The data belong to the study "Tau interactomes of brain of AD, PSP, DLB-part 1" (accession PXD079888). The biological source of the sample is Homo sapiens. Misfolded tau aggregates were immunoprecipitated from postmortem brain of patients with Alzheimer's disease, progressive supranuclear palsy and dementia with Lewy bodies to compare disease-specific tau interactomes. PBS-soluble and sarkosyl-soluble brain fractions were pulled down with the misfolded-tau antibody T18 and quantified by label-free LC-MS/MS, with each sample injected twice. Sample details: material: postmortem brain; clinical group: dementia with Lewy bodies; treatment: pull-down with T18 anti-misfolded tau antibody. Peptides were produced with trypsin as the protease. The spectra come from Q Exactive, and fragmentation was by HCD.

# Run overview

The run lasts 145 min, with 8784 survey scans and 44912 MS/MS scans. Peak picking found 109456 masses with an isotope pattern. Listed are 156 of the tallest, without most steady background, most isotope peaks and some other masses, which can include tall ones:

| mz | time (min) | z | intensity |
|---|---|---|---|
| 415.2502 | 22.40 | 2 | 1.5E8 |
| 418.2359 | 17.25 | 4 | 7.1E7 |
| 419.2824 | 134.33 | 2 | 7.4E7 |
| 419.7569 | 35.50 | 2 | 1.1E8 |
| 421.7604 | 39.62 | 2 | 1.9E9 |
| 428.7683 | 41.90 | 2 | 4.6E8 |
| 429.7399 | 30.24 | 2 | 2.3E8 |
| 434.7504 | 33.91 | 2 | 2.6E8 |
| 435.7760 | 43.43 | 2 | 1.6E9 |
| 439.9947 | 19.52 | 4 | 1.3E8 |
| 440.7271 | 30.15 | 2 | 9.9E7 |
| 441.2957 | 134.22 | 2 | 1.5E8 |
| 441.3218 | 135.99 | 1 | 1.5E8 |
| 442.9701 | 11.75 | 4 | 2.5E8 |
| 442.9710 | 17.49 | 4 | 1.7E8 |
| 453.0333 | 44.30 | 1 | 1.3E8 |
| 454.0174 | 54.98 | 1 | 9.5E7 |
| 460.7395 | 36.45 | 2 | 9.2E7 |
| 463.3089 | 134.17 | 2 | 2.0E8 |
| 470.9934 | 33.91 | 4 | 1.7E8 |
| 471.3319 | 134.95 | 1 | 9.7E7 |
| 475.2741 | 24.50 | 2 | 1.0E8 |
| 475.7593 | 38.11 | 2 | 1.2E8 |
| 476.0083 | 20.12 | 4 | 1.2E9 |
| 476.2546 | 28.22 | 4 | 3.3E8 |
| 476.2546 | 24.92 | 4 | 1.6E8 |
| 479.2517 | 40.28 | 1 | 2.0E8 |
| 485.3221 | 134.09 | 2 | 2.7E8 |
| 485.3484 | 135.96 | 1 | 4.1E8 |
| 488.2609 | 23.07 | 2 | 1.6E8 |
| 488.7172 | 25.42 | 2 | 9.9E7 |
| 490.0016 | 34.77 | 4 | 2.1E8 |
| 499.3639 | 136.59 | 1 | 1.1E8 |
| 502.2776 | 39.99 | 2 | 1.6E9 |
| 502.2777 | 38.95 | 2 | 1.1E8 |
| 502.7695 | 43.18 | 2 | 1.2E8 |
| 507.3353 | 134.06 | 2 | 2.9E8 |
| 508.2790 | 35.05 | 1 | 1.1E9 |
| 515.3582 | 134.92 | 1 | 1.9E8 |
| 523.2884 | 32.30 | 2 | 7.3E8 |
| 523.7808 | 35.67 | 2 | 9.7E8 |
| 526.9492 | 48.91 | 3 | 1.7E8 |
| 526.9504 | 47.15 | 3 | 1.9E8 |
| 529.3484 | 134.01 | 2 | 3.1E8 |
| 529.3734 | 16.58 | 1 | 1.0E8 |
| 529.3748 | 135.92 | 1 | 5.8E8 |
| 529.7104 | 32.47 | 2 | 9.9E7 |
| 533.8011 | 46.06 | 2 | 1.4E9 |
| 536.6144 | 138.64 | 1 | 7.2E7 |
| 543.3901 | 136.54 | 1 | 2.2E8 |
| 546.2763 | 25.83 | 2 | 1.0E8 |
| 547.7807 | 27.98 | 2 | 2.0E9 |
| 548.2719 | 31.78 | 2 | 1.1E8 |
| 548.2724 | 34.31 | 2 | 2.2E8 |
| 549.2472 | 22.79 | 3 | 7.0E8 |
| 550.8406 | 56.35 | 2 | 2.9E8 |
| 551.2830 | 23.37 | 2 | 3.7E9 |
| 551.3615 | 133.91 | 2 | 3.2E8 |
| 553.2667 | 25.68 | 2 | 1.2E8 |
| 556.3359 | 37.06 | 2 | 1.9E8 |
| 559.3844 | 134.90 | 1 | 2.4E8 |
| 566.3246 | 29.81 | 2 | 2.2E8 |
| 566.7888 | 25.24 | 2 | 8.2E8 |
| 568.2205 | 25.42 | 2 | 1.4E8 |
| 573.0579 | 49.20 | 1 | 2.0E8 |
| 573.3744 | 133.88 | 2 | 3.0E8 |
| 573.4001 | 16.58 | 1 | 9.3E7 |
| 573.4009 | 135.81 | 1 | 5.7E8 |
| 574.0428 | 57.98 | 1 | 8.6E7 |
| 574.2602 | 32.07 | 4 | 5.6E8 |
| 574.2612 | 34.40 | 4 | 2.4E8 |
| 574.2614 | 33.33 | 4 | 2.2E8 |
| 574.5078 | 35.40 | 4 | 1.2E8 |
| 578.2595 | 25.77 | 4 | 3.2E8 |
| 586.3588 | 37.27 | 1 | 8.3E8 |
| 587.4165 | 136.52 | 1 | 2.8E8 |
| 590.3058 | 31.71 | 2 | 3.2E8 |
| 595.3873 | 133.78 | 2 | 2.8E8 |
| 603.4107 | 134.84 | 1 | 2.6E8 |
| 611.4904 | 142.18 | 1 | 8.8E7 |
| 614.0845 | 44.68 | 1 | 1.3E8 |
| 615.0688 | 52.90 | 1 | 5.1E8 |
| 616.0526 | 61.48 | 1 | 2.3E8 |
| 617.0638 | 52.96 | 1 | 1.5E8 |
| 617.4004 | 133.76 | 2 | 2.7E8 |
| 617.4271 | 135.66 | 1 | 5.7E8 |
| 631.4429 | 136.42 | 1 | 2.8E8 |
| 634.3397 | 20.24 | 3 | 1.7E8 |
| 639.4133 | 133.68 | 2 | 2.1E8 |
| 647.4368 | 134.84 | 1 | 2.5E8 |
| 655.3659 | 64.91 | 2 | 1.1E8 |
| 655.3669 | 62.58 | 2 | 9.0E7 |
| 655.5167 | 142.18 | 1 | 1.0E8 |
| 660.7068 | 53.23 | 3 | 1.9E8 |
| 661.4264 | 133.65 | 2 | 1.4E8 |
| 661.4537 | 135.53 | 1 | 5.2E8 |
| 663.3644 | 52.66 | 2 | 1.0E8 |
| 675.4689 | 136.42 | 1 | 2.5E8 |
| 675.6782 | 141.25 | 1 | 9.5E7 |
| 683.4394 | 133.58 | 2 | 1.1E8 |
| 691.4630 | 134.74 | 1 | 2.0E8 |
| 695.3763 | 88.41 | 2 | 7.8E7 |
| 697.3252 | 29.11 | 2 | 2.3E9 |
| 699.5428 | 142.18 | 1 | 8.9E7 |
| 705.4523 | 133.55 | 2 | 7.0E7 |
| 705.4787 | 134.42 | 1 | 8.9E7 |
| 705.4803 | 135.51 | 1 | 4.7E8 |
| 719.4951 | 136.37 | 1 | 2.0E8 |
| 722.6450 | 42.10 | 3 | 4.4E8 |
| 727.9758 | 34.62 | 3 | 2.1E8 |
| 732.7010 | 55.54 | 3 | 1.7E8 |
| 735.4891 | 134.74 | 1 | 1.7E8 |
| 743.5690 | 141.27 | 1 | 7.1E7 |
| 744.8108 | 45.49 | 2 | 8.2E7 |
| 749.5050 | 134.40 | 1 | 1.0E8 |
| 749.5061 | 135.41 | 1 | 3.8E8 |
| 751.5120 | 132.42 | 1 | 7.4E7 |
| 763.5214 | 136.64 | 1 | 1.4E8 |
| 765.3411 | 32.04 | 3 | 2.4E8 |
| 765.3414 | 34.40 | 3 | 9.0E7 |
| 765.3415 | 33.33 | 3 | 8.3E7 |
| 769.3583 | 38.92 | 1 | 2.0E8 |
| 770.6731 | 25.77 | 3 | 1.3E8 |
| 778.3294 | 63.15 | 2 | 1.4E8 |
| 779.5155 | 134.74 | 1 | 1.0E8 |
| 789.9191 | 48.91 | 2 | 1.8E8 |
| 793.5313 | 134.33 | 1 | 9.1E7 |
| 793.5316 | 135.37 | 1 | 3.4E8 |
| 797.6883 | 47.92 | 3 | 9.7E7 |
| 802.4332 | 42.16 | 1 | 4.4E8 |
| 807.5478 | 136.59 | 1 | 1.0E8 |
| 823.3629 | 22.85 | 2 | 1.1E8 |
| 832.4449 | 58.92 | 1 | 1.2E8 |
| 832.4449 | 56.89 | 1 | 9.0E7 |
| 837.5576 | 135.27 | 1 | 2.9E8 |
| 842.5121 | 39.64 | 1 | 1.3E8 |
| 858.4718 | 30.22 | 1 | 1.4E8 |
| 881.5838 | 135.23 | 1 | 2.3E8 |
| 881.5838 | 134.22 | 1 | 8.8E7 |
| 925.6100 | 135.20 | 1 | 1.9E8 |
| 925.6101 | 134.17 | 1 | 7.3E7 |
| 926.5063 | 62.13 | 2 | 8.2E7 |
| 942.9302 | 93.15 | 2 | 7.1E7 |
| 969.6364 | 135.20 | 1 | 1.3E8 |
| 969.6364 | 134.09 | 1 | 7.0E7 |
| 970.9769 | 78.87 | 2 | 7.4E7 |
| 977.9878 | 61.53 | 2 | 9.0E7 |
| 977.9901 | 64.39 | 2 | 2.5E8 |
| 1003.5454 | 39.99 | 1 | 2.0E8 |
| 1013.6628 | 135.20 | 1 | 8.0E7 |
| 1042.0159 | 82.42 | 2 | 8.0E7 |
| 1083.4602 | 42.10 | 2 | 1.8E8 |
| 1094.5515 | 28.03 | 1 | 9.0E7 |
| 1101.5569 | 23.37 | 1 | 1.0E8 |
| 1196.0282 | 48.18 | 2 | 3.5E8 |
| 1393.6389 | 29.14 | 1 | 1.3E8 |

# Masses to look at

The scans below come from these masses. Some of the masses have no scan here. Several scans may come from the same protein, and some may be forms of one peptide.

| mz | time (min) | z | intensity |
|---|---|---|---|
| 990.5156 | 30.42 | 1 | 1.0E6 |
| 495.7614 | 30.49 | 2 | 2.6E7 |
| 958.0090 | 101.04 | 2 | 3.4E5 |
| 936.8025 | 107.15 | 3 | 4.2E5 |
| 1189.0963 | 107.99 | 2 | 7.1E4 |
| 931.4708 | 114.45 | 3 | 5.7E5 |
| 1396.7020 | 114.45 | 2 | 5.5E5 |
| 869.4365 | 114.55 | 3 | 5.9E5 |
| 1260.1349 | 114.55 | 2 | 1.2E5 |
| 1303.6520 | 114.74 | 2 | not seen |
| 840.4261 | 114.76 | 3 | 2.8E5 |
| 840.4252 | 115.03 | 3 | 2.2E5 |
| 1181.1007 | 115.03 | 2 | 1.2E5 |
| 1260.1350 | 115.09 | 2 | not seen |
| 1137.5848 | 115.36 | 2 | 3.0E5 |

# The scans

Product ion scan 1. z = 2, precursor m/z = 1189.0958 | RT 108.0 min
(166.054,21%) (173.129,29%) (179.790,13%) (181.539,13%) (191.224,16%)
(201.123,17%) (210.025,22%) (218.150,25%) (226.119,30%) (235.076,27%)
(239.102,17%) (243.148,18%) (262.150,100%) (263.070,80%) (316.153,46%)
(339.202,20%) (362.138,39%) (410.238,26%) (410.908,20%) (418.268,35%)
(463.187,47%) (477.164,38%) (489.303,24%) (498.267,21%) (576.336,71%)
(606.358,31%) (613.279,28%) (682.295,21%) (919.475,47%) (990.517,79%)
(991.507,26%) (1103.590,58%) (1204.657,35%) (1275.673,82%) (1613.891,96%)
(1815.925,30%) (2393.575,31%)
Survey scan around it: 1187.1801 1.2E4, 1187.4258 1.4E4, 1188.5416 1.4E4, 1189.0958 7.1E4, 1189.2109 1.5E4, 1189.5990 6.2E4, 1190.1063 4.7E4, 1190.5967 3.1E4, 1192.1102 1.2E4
Labelled peaks:
m/z 218.150: y(2)
m/z 418.268: y(4)
m/z 489.303: y(5)
m/z 576.336: y(6)
m/z 919.475: y(9)
m/z 990.517: y(10)
m/z 1103.590: y(11)
m/z 1204.657: y(12)
m/z 1275.673: y(13)
m/z 1613.891: y(16)
m/z 1815.925: y(18)
m/z 201.123: b(2)
m/z 316.153: b(3)
m/z 463.187: b(4)
m/z 613.279: b(6)-CH4SO
m/z 173.129: a(2)
m/z 226.119: int. PQ
m/z 235.076: int. DM(+15.99)-CO
m/z 263.070: int. DM(+15.99)
m/z 339.202: int. PQL
m/z 362.138: int. DM(+15.99)V
m/z 410.238: int. PQLA
m/z 477.164: int. DM(+15.99)VD
Suggested sequence: SIDM(+15.99)VDSPQLATLADEVSASLAK
Reliability: very high, 99%

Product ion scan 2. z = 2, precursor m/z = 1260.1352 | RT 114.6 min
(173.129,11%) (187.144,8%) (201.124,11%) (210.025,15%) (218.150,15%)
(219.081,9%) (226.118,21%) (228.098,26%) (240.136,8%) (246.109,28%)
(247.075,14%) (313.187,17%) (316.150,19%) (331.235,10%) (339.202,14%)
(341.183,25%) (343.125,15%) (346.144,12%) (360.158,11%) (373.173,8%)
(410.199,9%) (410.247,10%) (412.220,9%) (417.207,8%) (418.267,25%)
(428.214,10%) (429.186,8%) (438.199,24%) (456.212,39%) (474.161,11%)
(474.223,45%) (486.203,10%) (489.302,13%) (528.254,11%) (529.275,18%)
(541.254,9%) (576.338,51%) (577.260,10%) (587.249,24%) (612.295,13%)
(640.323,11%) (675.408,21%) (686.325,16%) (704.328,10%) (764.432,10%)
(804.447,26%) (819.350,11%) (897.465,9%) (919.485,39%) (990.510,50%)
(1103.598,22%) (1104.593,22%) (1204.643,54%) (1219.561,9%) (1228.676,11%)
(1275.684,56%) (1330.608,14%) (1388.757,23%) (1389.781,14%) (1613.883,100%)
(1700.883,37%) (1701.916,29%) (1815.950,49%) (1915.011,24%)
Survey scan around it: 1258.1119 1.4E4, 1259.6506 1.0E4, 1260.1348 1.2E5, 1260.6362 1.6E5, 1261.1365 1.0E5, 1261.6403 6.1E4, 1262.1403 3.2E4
Relative to scan 1, the neutral mass is about 142.08 Da heavier. Shared peaks include scan 1's y(6), y(9), y(10), y(11), y(12), y(13), y(16) and y(18).
Labelled peaks:
m/z 218.150: y(2)
m/z 331.235: y(3)
m/z 418.267: y(4)
m/z 489.302: y(5)
m/z 576.338: y(6)
m/z 675.408: y(7)
m/z 804.447: y(8)
m/z 919.485: y(9)
m/z 990.510: y(10)
m/z 1103.598: y(11)
m/z 1204.643: y(12)
m/z 1275.684: y(13)
m/z 1388.757: y(14)
m/z 1613.883: y(16)
m/z 1700.883: y(17)
m/z 1815.950: y(18)
m/z 1915.011: y(19)
m/z 246.109: b(3)
m/z 474.223: b(5)
m/z 704.328: b(7)
m/z 819.350: b(8)
m/z 201.124: y(2)-NH3
m/z 228.098: b(3)-H2O
m/z 341.183: b(4)-H2O
m/z 456.212: b(5)-H2O
m/z 587.249: b(6)-H2O
m/z 686.325: b(7)-H2O
m/z 219.081: int. DM-CO
m/z 226.118: int. PQ
m/z 247.075: int. DM
m/z 313.187: int. QLA
m/z 316.150: int. SID
m/z 339.202: int. PQL
m/z 346.144: int. DMV
m/z 360.158: int. IDM
m/z 373.173: int. GSID
m/z 1104.593: y(11) M+1
Suggested sequence: TGSIDMVDSPQLATLADEVSASLAK
Reliability: very high, 99%

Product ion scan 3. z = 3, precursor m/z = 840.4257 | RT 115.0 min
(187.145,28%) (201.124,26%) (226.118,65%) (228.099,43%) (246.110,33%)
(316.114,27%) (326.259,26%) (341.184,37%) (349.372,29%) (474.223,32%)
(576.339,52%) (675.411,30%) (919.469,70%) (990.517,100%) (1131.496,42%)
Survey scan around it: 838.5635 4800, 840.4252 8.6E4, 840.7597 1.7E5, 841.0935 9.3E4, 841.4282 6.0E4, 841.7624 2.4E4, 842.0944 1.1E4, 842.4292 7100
Same neutral mass as scan 2, at another charge and at about the same time. Shared peaks include that scan's b(3), b(5), y(6), y(7) and y(10).
Labelled peaks:
m/z 576.339: y(6)
m/z 675.411: y(7)
m/z 990.517: y(10)
m/z 246.110: b(3)
m/z 474.223: b(5)
m/z 201.124: y(2)-NH3
m/z 228.099: b(3)-H2O
m/z 341.184: b(4)-H2O
m/z 226.118: int. PQ
m/z 316.114: int. ADE
Suggested sequence: TGSIDMVDSPQLATLADEVSASLAK
Reliability: high, 90%

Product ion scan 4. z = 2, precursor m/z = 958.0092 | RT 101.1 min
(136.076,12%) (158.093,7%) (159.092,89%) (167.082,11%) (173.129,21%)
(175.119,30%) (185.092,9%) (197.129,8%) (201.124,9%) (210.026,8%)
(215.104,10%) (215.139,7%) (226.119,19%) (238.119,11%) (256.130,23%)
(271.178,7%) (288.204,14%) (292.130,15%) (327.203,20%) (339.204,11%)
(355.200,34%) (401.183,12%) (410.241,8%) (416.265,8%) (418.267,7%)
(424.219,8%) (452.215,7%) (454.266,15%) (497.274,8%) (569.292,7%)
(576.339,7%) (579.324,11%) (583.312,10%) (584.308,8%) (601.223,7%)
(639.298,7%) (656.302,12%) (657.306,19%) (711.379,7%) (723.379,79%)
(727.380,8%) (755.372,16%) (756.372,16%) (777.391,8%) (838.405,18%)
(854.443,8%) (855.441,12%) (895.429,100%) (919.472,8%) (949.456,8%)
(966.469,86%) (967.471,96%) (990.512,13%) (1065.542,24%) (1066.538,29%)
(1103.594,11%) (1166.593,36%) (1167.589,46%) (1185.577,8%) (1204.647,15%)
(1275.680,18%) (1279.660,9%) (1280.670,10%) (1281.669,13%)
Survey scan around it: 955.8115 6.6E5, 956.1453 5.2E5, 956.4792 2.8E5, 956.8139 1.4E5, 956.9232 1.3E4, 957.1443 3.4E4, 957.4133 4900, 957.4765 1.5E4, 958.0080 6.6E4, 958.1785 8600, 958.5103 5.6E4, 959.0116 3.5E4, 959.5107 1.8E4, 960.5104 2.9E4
Compared with scan 2, this peptide measures about 604.25 Da lighter. The peaks in common include that scan's y(4), y(6), y(9), y(10), y(11), y(12) and y(13). Moved by the same mass: that scan's b(8) to 215.104 (b(2) here).
Labelled peaks:
m/z 418.267: y(4)
m/z 576.339: y(6)
m/z 919.472: y(9)
m/z 990.512: y(10)
m/z 1103.594: y(11)
m/z 1204.647: y(12)
m/z 1275.680: y(13)
m/z 215.104: b(2)
m/z 711.379: b(7)
m/z 201.124: y(2)-NH3
Suggested sequence: VDSPQLATLADEVSASLAK
Reliability: high, 90%

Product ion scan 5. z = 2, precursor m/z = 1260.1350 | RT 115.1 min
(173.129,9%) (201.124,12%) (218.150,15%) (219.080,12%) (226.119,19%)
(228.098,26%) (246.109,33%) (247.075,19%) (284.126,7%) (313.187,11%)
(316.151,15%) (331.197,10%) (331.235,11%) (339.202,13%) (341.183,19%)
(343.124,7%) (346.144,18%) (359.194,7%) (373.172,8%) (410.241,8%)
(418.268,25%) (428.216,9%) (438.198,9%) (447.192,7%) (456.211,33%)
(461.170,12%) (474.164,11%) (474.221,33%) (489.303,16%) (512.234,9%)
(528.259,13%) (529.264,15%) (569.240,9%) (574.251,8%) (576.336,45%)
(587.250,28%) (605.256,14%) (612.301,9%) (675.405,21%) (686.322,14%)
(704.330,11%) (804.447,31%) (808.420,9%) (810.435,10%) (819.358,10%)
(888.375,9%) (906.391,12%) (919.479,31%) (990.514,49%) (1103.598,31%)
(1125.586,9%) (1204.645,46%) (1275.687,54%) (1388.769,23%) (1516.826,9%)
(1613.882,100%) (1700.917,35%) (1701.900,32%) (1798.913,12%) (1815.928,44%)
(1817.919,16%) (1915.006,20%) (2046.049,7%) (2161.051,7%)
The same neutral mass as scan 3, in a different charge state and at about the same time. The peaks in common include that scan's b(3), b(5), y(6), y(7) and y(10).
Labelled peaks:
m/z 218.150: y(2)
m/z 331.235: y(3)
m/z 418.268: y(4)
m/z 489.303: y(5)
m/z 576.336: y(6)
m/z 675.405: y(7)
m/z 804.447: y(8)
m/z 919.479: y(9)
m/z 990.514: y(10)
m/z 1103.598: y(11)
m/z 1204.645: y(12)
m/z 1275.687: y(13)
m/z 1388.769: y(14)
m/z 1516.826: y(15)
m/z 1613.882: y(16)
m/z 1700.917: y(17)
m/z 1815.928: y(18)
m/z 1915.006: y(19)
m/z 2046.049: y(20)
m/z 246.109: b(3)
m/z 359.194: b(4)
m/z 474.221: b(5)
m/z 605.256: b(6)
m/z 704.330: b(7)
m/z 819.358: b(8)
m/z 906.391: b(9)
m/z 201.124: y(2)-NH3
m/z 1798.913: y(18)-NH3
m/z 228.098: b(3)-H2O
m/z 341.183: b(4)-H2O
m/z 456.211: b(5)-H2O
m/z 587.250: b(6)-H2O
m/z 686.322: b(7)-H2O
m/z 888.375: b(9)-H2O
m/z 331.197: a(4)
m/z 219.080: int. DM-CO
m/z 226.119: int. PQ
m/z 247.075: int. DM
m/z 313.187: int. QLA
m/z 316.151: int. SID
m/z 339.202: int. PQL
m/z 346.144: int. DMV
m/z 373.172: int. GSID
m/z 410.241: int. PQLA
m/z 447.192: int. SIDM
m/z 461.170: int. DMVD
Suggested sequence: TGSIDMVDSPQLATLADEVSASLAK
Reliability: very high, 99%

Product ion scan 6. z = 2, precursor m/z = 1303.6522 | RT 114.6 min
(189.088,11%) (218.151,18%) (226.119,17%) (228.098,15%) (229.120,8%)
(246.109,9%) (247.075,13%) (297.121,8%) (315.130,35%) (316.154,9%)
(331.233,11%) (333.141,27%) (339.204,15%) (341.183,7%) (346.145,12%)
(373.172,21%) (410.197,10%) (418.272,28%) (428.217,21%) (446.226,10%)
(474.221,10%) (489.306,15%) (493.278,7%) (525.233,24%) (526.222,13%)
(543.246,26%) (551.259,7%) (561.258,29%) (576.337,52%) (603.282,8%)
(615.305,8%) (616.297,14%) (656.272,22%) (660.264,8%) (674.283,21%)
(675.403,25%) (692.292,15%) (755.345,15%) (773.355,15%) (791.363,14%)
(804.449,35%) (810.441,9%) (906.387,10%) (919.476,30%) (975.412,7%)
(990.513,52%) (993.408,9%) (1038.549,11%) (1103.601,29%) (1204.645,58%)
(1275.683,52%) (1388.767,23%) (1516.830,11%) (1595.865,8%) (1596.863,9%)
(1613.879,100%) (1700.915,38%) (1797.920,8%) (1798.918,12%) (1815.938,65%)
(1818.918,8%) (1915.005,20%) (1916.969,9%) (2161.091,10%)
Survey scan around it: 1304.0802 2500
Relative to scan 2, this peptide measures about 87.03 Da heavier. Recurring here: scan 2's y(11), y(12), y(13), y(14), y(16), y(17), y(18) and y(19). Shifted by that mass: that scan's b(3) to 333.141 (b(4) here), b(5) to 561.258 (b(6) here), b(7) to 791.363 (b(8) here), b(8) to 906.387 (b(9) here).
Labelled peaks:
m/z 218.151: y(2)
m/z 331.233: y(3)
m/z 418.272: y(4)
m/z 489.306: y(5)
m/z 576.337: y(6)
m/z 675.403: y(7)
m/z 804.449: y(8)
m/z 919.476: y(9)
m/z 990.513: y(10)
m/z 1103.601: y(11)
m/z 1204.645: y(12)
m/z 1275.683: y(13)
m/z 1388.767: y(14)
m/z 1516.830: y(15)
m/z 1613.879: y(16)
m/z 1700.915: y(17)
m/z 1815.938: y(18)
m/z 1915.005: y(19)
m/z 2161.091: y(21)
m/z 189.088: b(2)
m/z 246.109: b(3)
m/z 333.141: b(4)
m/z 446.226: b(5)
m/z 561.258: b(6)
m/z 692.292: b(7)
m/z 791.363: b(8)
m/z 906.387: b(9)
m/z 1595.865: y(16)-H2O
m/z 1596.863: y(16)-NH3
m/z 1797.920: y(18)-H2O
m/z 1798.918: y(18)-NH3
m/z 228.098: b(3)-H2O
m/z 315.130: b(4)-H2O
m/z 428.217: b(5)-H2O
m/z 543.246: b(6)-H2O
m/z 674.283: b(7)-H2O
m/z 773.355: b(8)-H2O
m/z 975.412: b(10)-H2O
m/z 226.119: int. PQ
m/z 229.120: int. ID
m/z 247.075: int. DM
m/z 316.154: int. SID
m/z 339.204: int. PQL
m/z 346.145: int. DMV
m/z 373.172: int. GSID
Suggested sequence: STGSIDMVDSPQLATLADEVSASLAK
Reliability: very high, 99%

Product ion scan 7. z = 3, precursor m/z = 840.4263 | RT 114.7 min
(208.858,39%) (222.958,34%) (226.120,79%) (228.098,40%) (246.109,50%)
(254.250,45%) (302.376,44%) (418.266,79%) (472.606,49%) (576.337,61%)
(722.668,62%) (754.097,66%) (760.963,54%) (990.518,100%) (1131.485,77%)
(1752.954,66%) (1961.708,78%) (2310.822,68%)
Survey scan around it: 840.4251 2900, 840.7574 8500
Same neutral mass as scan 2, in a different charge state and at about the same time. The peaks in common include that scan's b(3), y(4), y(6) and y(10).
Labelled peaks:
m/z 418.266: y(4)
m/z 576.337: y(6)
m/z 990.518: y(10)
m/z 246.109: b(3)
m/z 1131.485: b(11)
m/z 228.098: b(3)-H2O
Suggested sequence: TGSIDMVDSPQLATLADEVSASLAK
Reliability: low, 60%
Could also be: none of these (low, 40%)

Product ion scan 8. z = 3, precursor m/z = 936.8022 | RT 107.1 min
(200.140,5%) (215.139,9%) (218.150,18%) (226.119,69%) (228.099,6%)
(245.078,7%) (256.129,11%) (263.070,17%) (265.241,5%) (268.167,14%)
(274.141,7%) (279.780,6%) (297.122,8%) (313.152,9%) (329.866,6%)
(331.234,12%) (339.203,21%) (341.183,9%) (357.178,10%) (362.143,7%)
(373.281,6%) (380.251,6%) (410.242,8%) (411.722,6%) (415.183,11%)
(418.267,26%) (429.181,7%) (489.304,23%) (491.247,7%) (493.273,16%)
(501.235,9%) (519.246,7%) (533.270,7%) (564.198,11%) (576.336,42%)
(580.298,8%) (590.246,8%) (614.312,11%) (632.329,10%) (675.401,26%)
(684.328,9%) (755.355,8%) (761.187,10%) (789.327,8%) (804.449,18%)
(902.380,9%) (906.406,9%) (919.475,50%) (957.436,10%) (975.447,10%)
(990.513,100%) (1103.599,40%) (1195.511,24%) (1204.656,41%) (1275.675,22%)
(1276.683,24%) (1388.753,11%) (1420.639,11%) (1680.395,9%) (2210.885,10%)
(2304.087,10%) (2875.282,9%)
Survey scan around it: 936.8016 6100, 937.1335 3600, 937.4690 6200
Against scan 1, this peptide measures about 431.21 Da heavier. Recurring here: scan 1's y(4), y(5), y(6), y(9), y(10), y(11), y(12) and y(13). Moved by the same mass: scan 1's b(2) to 632.329 (b(7) here).
Labelled peaks:
m/z 218.150: y(2)
m/z 331.234: y(3)
m/z 418.267: y(4)
m/z 489.304: y(5)
m/z 576.336: y(6)
m/z 675.401: y(7)
m/z 804.449: y(8)
m/z 919.475: y(9)
m/z 990.513: y(10)
m/z 1103.599: y(11)
m/z 1204.656: y(12)
m/z 1275.675: y(13)
m/z 1388.753: y(14)
m/z 274.141: b(3)
m/z 519.246: b(6)
m/z 632.329: b(7)
m/z 1195.511: b(12)
m/z 1420.639: b(14)
m/z 200.140: y(2)-H2O
m/z 256.129: b(3)-H2O
m/z 357.178: b(4)-H2O
m/z 501.235: b(6)-H2O
m/z 614.312: b(7)-H2O
m/z 975.447: b(10)-H2O
m/z 491.247: a(6)
m/z 215.139: int. TL
m/z 226.119: int. PQ
m/z 245.078: int. DE
m/z 263.070: int. DM(+15.99)
m/z 313.152: int. SPQ
m/z 339.203: int. PQL
m/z 410.242: int. PQLA
m/z 415.183: int. ADEV
m/z 1276.683: y(13) M+1
Suggested sequence: VSSTGSIDM(+15.99)VDSPQLATLADEVSASLAK
Reliability: very high, 99%

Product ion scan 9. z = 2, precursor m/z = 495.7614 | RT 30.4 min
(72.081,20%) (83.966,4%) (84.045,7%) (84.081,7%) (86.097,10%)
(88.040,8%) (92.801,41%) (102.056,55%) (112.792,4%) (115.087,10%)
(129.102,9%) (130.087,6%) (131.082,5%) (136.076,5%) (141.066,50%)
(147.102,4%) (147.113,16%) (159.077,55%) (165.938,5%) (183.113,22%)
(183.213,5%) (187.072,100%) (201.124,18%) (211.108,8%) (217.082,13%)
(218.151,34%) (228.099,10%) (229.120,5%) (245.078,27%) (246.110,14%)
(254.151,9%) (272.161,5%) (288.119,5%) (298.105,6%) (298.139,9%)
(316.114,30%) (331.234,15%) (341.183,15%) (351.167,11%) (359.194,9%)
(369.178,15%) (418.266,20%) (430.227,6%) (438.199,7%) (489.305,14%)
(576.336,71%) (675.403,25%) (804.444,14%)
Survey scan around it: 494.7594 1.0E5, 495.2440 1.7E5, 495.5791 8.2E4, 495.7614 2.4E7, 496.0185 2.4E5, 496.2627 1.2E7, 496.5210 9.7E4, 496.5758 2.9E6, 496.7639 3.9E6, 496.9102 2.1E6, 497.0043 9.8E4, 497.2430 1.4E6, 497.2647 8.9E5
Against scan 5, this peptide measures about 1528.75 Da lighter. Recurring here: scan 5's y(2), y(3), y(4), y(5), y(6), y(7) and y(8).
Labelled peaks:
m/z 147.113: y(1)
m/z 218.151: y(2)
m/z 331.234: y(3)
m/z 418.266: y(4)
m/z 489.305: y(5)
m/z 576.336: y(6)
m/z 675.403: y(7)
m/z 804.444: y(8)
m/z 187.072: b(2)
m/z 316.114: b(3)
m/z 129.102: y(1)-H2O
m/z 130.087: y(1)-NH3
m/z 201.124: y(2)-NH3
m/z 298.105: b(3)-H2O
m/z 159.077: a(2)
m/z 288.119: a(3)
m/z 211.108: int. EV-H2O
m/z 217.082: int. DE-CO
m/z 228.099: int. SAS-H2O
m/z 229.120: int. EV
m/z 245.078: int. DE
m/z 246.110: int. SAS
m/z 254.151: int. ASL-H2O
m/z 272.161: int. ASL
m/z 359.194: int. SASL
m/z 72.081: immonium V
m/z 84.045: immonium E-H2O
m/z 84.081: immonium K-NH3
m/z 86.097: immonium L/I
m/z 88.040: immonium D
m/z 102.056: immonium E
Suggested sequence: ADEVSASLAK
Reliability: very high, 99%

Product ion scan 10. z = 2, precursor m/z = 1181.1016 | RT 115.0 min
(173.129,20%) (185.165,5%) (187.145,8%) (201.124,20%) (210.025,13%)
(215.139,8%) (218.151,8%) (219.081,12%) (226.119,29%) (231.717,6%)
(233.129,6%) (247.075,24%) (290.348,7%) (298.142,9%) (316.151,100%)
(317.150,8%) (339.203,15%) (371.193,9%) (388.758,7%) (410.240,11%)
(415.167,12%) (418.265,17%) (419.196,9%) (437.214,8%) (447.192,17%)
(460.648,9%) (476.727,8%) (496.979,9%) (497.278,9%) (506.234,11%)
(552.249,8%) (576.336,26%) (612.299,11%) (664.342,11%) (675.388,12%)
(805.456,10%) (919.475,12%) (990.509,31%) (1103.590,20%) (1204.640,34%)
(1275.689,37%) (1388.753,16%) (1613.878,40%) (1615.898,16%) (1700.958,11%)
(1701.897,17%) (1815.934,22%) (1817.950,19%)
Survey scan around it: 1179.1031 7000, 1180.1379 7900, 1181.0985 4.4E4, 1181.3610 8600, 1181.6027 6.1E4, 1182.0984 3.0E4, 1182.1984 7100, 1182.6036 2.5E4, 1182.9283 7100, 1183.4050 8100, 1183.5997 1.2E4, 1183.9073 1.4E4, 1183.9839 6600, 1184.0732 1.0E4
Relative to scan 1, the neutral mass is about 15.99 Da lighter. Recurring here: that scan's y(6), y(9), y(10), y(11), y(12), y(13), y(16) and y(18). Shifted by that mass: scan 1's b(4) to 447.192.
Labelled peaks:
m/z 218.151: y(2)
m/z 418.265: y(4)
m/z 576.336: y(6)
m/z 919.475: y(9)
m/z 990.509: y(10)
m/z 1103.590: y(11)
m/z 1204.640: y(12)
m/z 1275.689: y(13)
m/z 1388.753: y(14)
m/z 1613.878: y(16)
m/z 1815.934: y(18)
m/z 201.124: b(2)
m/z 316.151: b(3)
m/z 447.192: b(4)
m/z 298.142: b(3)-H2O
m/z 173.129: a(2)
m/z 419.196: a(4)
m/z 187.145: int. TL-CO
m/z 215.139: int. TL
m/z 219.081: int. DM-CO
m/z 226.119: int. PQ
m/z 247.075: int. DM
m/z 339.203: int. PQL
m/z 410.240: int. PQLA
Suggested sequence: SIDMVDSPQLATLADEVSASLAK
Reliability: very high, 99%

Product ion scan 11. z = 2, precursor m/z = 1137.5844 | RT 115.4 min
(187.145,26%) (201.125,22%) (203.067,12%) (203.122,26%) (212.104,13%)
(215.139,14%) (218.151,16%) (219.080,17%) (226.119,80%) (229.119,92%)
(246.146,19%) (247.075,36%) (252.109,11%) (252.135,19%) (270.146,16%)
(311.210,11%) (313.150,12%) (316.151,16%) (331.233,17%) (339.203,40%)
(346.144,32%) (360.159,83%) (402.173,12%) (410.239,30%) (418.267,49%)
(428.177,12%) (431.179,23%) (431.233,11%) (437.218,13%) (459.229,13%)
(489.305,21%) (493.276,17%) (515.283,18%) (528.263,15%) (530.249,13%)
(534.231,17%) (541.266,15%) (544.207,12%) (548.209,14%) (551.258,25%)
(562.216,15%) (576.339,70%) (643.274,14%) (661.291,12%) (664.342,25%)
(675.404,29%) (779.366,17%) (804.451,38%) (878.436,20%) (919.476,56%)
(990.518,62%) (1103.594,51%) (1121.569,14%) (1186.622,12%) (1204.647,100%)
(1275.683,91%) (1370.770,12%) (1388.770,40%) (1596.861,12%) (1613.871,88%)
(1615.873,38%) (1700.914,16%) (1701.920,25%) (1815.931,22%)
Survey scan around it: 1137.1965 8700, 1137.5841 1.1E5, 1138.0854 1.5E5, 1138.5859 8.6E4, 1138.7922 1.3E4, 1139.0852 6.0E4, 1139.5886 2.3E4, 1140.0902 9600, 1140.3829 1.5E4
Relative to scan 10, this peptide measures about 87.03 Da lighter. Recurring here: that scan's y(9), y(10), y(11), y(12), y(13), y(14), y(16) and y(18). Shifted by that mass: scan 10's b(3) to 229.119 (b(2) here), b(4) to 360.159 (b(3) here).
Labelled peaks:
m/z 218.151: y(2)
m/z 331.233: y(3)
m/z 418.267: y(4)
m/z 489.305: y(5)
m/z 576.339: y(6)
m/z 675.404: y(7)
m/z 804.451: y(8)
m/z 919.476: y(9)
m/z 990.518: y(10)
m/z 1103.594: y(11)
m/z 1204.647: y(12)
m/z 1275.683: y(13)
m/z 1388.770: y(14)
m/z 1613.871: y(16)
m/z 1700.914: y(17)
m/z 1815.931: y(18)
m/z 229.119: b(2)
m/z 360.159: b(3)
m/z 459.229: b(4)
m/z 661.291: b(6)
m/z 1186.622: y(12)-H2O
m/z 1370.770: y(14)-H2O
m/z 1596.861: y(16)-NH3
m/z 643.274: b(6)-H2O
m/z 201.125: a(2)
m/z 431.233: a(4)
m/z 187.145: int. TL-CO
m/z 203.067: int. DS
m/z 215.139: int. TL
m/z 219.080: int. DM-CO
m/z 226.119: int. PQ
m/z 247.075: int. DM
m/z 313.150: int. SPQ
m/z 316.151: int. EVS
m/z 339.203: int. PQL
m/z 346.144: int. DMV
m/z 410.239: int. PQLA
m/z 428.177: int. DSPQ
m/z 431.179: int. DEVS
m/z 1701.920: y(17) M+1
Suggested sequence: IDMVDSPQLATLADEVSASLAK
Reliability: very high, 99%

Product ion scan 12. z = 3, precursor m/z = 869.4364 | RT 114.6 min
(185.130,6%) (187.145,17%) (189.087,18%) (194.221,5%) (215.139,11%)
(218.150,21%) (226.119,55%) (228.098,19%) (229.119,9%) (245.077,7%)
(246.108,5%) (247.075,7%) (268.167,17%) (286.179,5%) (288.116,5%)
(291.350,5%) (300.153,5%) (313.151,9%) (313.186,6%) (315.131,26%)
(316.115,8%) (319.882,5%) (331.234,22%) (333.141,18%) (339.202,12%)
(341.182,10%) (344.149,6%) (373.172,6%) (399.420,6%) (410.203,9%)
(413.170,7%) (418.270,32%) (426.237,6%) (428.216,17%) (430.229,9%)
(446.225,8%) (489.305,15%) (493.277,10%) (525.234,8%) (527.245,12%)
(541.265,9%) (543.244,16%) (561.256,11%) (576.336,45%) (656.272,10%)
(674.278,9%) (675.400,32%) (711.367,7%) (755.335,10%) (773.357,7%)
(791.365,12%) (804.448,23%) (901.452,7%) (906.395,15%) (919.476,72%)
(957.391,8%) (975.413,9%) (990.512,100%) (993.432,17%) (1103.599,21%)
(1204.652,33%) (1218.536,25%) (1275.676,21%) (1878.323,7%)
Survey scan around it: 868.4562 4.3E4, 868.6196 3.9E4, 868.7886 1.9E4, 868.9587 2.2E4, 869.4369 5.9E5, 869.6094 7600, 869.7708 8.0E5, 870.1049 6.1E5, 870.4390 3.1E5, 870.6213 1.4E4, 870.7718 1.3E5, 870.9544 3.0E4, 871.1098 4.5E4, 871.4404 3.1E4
Same neutral mass as scan 6, at another charge and at about the same time. Recurring here: that scan's y(6), y(7), y(8), y(9), y(10), y(11), y(12) and y(13).
Labelled peaks:
m/z 218.150: y(2)
m/z 331.234: y(3)
m/z 418.270: y(4)
m/z 489.305: y(5)
m/z 576.336: y(6)
m/z 675.400: y(7)
m/z 804.448: y(8)
m/z 919.476: y(9)
m/z 990.512: y(10)
m/z 1103.599: y(11)
m/z 1204.652: y(12)
m/z 1275.676: y(13)
m/z 189.087: b(2)
m/z 246.108: b(3)
m/z 333.141: b(4)
m/z 446.225: b(5)
m/z 561.256: b(6)
m/z 791.365: b(8)
m/z 906.395: b(9)
m/z 993.432: b(10)
m/z 1218.536: b(12)
m/z 228.098: b(3)-H2O
m/z 315.131: b(4)-H2O
m/z 428.216: b(5)-H2O
m/z 543.244: b(6)-H2O
m/z 674.278: b(7)-H2O
m/z 773.357: b(8)-H2O
m/z 975.413: b(10)-H2O
m/z 185.130: int. LA
m/z 187.145: int. TL-CO
m/z 215.139: int. TL
m/z 226.119: int. PQ
m/z 229.119: int. ID
m/z 245.077: int. DE
m/z 247.075: int. DM
m/z 268.167: int. LAT-H2O
m/z 286.179: int. LAT
m/z 313.151: int. SPQ
m/z 313.186: int. QLA
m/z 316.115: int. ADE
m/z 339.202: int. PQL
m/z 373.172: int. GSID
m/z 426.237: int. SPQL
Suggested sequence: STGSIDMVDSPQLATLADEVSASLAK
Reliability: very high, 99%

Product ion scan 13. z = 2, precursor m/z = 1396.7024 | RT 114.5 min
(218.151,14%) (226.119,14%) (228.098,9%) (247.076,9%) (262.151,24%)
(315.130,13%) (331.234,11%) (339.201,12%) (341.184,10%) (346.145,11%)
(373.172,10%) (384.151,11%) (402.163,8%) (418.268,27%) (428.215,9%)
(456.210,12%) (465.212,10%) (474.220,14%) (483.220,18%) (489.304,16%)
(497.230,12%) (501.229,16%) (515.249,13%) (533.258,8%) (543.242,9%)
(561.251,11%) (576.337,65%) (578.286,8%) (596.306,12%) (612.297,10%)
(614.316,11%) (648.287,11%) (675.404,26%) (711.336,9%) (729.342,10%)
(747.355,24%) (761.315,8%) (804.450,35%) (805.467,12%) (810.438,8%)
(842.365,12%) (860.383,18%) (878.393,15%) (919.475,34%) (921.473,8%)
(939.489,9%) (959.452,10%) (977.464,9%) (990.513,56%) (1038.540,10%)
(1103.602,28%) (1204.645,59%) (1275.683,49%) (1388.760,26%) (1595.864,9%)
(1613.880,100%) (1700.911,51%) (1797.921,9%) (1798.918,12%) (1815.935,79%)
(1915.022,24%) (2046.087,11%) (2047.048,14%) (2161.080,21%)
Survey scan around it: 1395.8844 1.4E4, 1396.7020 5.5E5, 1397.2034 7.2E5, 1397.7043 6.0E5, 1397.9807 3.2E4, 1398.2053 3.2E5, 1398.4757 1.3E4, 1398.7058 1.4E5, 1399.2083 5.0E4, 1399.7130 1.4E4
Relative to scan 8, this peptide measures about 15.99 Da lighter. Recurring here: scan 8's y(7), y(8), y(9), y(10), y(11), y(12), y(13) and y(14).
Labelled peaks:
m/z 218.151: y(2)
m/z 331.234: y(3)
m/z 418.268: y(4)
m/z 489.304: y(5)
m/z 576.337: y(6)
m/z 675.404: y(7)
m/z 804.450: y(8)
m/z 919.475: y(9)
m/z 990.513: y(10)
m/z 1103.602: y(11)
m/z 1204.645: y(12)
m/z 1275.683: y(13)
m/z 1388.760: y(14)
m/z 1613.880: y(16)
m/z 1700.911: y(17)
m/z 1815.935: y(18)
m/z 1915.022: y(19)
m/z 2161.080: y(21)
m/z 747.355: b(8)
m/z 878.393: b(9)
m/z 977.464: b(10)
m/z 1595.864: y(16)-H2O
m/z 1797.921: y(18)-H2O
m/z 1798.918: y(18)-NH3
m/z 501.229: b(6)-H2O
m/z 614.316: b(7)-H2O
m/z 729.342: b(8)-H2O
m/z 860.383: b(9)-H2O
m/z 959.452: b(10)-H2O
m/z 226.119: int. PQ
m/z 247.076: int. DM
m/z 339.201: int. PQL
m/z 346.145: int. DMV
m/z 373.172: int. GSID
Suggested sequence: VSSTGSIDMVDSPQLATLADEVSASLAK
Reliability: very high, 99%

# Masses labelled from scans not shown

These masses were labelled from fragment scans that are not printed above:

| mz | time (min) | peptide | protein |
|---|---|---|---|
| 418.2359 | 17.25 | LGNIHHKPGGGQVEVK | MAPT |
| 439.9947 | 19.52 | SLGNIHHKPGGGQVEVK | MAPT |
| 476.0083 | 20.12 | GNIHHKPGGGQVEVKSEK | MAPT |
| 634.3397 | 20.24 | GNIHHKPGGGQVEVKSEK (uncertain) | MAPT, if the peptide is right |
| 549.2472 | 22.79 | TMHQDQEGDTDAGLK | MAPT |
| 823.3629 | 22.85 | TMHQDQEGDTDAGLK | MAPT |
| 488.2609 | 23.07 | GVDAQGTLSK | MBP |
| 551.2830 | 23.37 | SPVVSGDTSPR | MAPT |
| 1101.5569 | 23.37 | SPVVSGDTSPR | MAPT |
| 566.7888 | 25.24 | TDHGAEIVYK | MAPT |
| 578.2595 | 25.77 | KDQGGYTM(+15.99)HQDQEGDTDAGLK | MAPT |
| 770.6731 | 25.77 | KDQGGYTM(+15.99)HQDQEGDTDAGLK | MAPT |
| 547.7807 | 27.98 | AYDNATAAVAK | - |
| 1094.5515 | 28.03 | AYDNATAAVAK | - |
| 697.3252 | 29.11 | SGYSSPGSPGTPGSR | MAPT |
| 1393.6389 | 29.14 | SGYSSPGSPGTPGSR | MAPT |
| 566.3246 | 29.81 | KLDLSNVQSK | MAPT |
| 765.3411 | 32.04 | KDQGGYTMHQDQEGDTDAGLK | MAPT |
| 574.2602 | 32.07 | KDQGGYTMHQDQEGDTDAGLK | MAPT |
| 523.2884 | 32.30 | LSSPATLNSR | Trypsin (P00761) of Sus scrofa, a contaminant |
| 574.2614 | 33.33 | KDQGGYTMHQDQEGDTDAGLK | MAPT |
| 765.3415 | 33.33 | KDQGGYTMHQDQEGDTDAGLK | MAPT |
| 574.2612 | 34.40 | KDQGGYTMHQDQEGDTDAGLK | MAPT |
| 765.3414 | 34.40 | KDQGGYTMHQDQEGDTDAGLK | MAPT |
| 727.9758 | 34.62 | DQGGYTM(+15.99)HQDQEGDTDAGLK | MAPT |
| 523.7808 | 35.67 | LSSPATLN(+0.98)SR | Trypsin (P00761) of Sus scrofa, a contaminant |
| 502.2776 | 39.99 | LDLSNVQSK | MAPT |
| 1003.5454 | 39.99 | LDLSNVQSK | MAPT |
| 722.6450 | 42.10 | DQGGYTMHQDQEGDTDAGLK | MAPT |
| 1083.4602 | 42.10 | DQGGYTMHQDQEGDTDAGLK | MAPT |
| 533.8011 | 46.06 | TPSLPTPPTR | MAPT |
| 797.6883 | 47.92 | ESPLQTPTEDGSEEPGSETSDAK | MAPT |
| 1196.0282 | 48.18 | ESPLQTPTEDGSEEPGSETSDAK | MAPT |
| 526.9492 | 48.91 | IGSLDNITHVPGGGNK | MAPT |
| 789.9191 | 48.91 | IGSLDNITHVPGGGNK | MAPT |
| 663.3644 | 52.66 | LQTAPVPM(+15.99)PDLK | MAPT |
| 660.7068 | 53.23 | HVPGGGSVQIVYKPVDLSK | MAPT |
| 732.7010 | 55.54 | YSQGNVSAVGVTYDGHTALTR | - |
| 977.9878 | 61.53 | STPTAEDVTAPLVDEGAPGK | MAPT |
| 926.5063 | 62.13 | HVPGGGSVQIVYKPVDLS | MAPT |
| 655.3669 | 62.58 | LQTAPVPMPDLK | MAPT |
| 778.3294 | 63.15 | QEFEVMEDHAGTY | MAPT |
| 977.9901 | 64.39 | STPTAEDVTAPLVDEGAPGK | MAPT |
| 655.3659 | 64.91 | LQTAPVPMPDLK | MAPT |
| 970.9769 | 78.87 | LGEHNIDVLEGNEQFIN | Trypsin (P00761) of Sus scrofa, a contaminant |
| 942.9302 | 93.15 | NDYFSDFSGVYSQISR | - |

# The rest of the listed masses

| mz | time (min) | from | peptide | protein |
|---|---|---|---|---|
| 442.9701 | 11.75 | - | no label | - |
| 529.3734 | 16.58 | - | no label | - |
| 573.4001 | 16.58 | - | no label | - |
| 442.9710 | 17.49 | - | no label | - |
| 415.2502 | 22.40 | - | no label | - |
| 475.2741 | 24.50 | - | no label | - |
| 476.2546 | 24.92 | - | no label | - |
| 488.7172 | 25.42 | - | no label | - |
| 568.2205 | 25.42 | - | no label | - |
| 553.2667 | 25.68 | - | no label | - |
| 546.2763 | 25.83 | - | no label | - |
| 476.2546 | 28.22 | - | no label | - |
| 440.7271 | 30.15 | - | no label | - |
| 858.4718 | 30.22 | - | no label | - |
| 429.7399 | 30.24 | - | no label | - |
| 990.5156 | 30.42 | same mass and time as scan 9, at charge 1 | ADEVSASLAK | MAPT |
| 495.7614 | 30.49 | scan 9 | ADEVSASLAK | MAPT |
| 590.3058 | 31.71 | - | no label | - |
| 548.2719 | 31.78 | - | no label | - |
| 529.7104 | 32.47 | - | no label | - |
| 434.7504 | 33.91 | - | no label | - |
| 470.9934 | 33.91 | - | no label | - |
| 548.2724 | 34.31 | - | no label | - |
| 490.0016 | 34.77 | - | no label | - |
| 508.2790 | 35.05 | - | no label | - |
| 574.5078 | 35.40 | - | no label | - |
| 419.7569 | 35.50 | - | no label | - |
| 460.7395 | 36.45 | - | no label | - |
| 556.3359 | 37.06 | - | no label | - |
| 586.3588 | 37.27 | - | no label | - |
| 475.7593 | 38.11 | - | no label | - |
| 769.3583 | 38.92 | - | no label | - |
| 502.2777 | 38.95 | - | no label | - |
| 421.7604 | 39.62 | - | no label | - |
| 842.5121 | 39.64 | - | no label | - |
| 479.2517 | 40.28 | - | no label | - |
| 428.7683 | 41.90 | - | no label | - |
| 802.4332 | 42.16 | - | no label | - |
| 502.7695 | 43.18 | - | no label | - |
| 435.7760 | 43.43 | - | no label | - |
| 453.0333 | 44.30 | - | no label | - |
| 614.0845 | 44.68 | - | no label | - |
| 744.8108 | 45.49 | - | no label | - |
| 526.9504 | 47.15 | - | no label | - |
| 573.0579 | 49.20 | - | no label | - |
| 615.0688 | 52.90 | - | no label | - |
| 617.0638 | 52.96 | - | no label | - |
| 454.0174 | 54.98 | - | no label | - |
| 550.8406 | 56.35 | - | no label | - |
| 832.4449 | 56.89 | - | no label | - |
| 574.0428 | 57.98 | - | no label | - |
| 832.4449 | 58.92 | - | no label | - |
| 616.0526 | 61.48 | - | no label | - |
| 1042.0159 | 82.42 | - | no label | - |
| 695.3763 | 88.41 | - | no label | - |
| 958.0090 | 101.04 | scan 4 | VDSPQLATLADEVSASLAK | MAPT |
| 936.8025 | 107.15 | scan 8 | VSSTGSIDM(+15.99)VDSPQLATLADEVSASLAK | MAPT |
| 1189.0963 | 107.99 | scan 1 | SIDM(+15.99)VDSPQLATLADEVSASLAK | MAPT |
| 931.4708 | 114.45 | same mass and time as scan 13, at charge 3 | VSSTGSIDMVDSPQLATLADEVSASLAK | MAPT |
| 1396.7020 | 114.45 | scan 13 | VSSTGSIDMVDSPQLATLADEVSASLAK | MAPT |
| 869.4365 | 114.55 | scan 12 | STGSIDMVDSPQLATLADEVSASLAK | MAPT |
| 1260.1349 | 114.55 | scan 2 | TGSIDMVDSPQLATLADEVSASLAK | MAPT |
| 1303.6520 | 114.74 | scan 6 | STGSIDMVDSPQLATLADEVSASLAK | MAPT |
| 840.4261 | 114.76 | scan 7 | TGSIDMVDSPQLATLADEVSASLAK (uncertain) | MAPT, if the peptide is right |
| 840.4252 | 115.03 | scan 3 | TGSIDMVDSPQLATLADEVSASLAK | MAPT |
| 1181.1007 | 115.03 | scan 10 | SIDMVDSPQLATLADEVSASLAK | MAPT |
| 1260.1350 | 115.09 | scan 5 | TGSIDMVDSPQLATLADEVSASLAK | MAPT |
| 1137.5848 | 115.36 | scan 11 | IDMVDSPQLATLADEVSASLAK | MAPT |
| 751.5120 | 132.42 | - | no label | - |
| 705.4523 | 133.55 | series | likely an ethoxylated polymer, in a series 44.026 Da apart in neutral mass | - |
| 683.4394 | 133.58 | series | likely an ethoxylated polymer, in a series 44.026 Da apart in neutral mass | - |
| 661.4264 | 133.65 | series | likely an ethoxylated polymer, in a series 44.026 Da apart in neutral mass | - |
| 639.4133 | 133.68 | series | likely an ethoxylated polymer, in a series 44.026 Da apart in neutral mass | - |
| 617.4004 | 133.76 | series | likely an ethoxylated polymer, in a series 44.026 Da apart in neutral mass | - |
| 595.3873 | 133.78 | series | likely an ethoxylated polymer, in a series 44.026 Da apart in neutral mass | - |
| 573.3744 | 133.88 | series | likely an ethoxylated polymer, in a series 44.026 Da apart in neutral mass | - |
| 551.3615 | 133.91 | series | likely an ethoxylated polymer, in a series 44.026 Da apart in neutral mass | - |
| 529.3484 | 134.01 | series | likely an ethoxylated polymer, in a series 44.026 Da apart in neutral mass | - |
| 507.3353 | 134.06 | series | likely an ethoxylated polymer, in a series 44.026 Da apart in neutral mass | - |
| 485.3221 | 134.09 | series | likely an ethoxylated polymer, in a series 44.026 Da apart in neutral mass | - |
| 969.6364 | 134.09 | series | likely an ethoxylated polymer, in a series 44.026 Da apart in neutral mass | - |
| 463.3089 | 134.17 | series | likely an ethoxylated polymer, in a series 44.026 Da apart in neutral mass | - |
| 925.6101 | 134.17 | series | likely an ethoxylated polymer, in a series 44.026 Da apart in neutral mass | - |
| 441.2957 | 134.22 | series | likely an ethoxylated polymer, in a series 44.026 Da apart in neutral mass | - |
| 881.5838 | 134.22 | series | likely an ethoxylated polymer, in a series 44.026 Da apart in neutral mass | - |
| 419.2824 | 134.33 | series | likely an ethoxylated polymer, in a series 44.026 Da apart in neutral mass | - |
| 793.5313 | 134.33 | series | likely an ethoxylated polymer, in a series 44.026 Da apart in neutral mass | - |
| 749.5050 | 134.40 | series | likely an ethoxylated polymer, in a series 44.026 Da apart in neutral mass | - |
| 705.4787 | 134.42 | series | likely an ethoxylated polymer, in a series 44.026 Da apart in neutral mass | - |
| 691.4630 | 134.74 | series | likely an ethoxylated polymer, in a series 44.026 Da apart in neutral mass | - |
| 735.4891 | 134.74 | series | likely an ethoxylated polymer, in a series 44.026 Da apart in neutral mass | - |
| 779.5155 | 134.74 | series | likely an ethoxylated polymer, in a series 44.026 Da apart in neutral mass | - |
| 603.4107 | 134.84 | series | likely an ethoxylated polymer, in a series 44.026 Da apart in neutral mass | - |
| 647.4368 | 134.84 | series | likely an ethoxylated polymer, in a series 44.026 Da apart in neutral mass | - |
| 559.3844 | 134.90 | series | likely an ethoxylated polymer, in a series 44.026 Da apart in neutral mass | - |
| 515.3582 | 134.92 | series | likely an ethoxylated polymer, in a series 44.026 Da apart in neutral mass | - |
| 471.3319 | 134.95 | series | likely an ethoxylated polymer, in a series 44.026 Da apart in neutral mass | - |
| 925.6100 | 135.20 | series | likely an ethoxylated polymer, in a series 44.026 Da apart in neutral mass | - |
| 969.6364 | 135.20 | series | likely an ethoxylated polymer, in a series 44.026 Da apart in neutral mass | - |
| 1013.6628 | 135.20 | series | likely an ethoxylated polymer, in a series 44.026 Da apart in neutral mass | - |
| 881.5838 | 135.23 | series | likely an ethoxylated polymer, in a series 44.026 Da apart in neutral mass | - |
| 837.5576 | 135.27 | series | likely an ethoxylated polymer, in a series 44.026 Da apart in neutral mass | - |
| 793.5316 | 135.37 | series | likely an ethoxylated polymer, in a series 44.026 Da apart in neutral mass | - |
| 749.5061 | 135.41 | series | likely an ethoxylated polymer, in a series 44.026 Da apart in neutral mass | - |
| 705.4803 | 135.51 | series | likely an ethoxylated polymer, in a series 44.026 Da apart in neutral mass | - |
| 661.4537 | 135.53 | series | likely an ethoxylated polymer, in a series 44.026 Da apart in neutral mass | - |
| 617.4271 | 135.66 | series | likely an ethoxylated polymer, in a series 44.026 Da apart in neutral mass | - |
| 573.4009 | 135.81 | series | likely an ethoxylated polymer, in a series 44.026 Da apart in neutral mass | - |
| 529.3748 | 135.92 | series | likely an ethoxylated polymer, in a series 44.026 Da apart in neutral mass | - |
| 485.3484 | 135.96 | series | likely an ethoxylated polymer, in a series 44.026 Da apart in neutral mass | - |
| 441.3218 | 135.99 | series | likely an ethoxylated polymer, in a series 44.026 Da apart in neutral mass | - |
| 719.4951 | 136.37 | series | likely an ethoxylated polymer, in a series 44.026 Da apart in neutral mass | - |
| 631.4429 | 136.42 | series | likely an ethoxylated polymer, in a series 44.026 Da apart in neutral mass | - |
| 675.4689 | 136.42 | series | likely an ethoxylated polymer, in a series 44.026 Da apart in neutral mass | - |
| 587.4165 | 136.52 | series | likely an ethoxylated polymer, in a series 44.026 Da apart in neutral mass | - |
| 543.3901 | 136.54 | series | likely an ethoxylated polymer, in a series 44.026 Da apart in neutral mass | - |
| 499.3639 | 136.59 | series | likely an ethoxylated polymer, in a series 44.026 Da apart in neutral mass | - |
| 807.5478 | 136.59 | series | likely an ethoxylated polymer, in a series 44.026 Da apart in neutral mass | - |
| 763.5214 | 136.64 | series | likely an ethoxylated polymer, in a series 44.026 Da apart in neutral mass | - |
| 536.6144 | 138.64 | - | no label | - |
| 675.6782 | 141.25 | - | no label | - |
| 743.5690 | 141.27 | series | likely an ethoxylated polymer, in a series 44.026 Da apart in neutral mass | - |
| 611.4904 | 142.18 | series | likely an ethoxylated polymer, in a series 44.026 Da apart in neutral mass | - |
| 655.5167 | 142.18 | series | likely an ethoxylated polymer, in a series 44.026 Da apart in neutral mass | - |
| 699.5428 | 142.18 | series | likely an ethoxylated polymer, in a series 44.026 Da apart in neutral mass | - |

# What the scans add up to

- Scans 1, 2, 3, 4, 5, 6, 8, 9, 10, 11, 12 and 13: 7 peptides of Microtubule-associated protein tau (MAPT, P10636). These scans cover residues 728-755 of its 758 residues. Scan 7 may belong here too.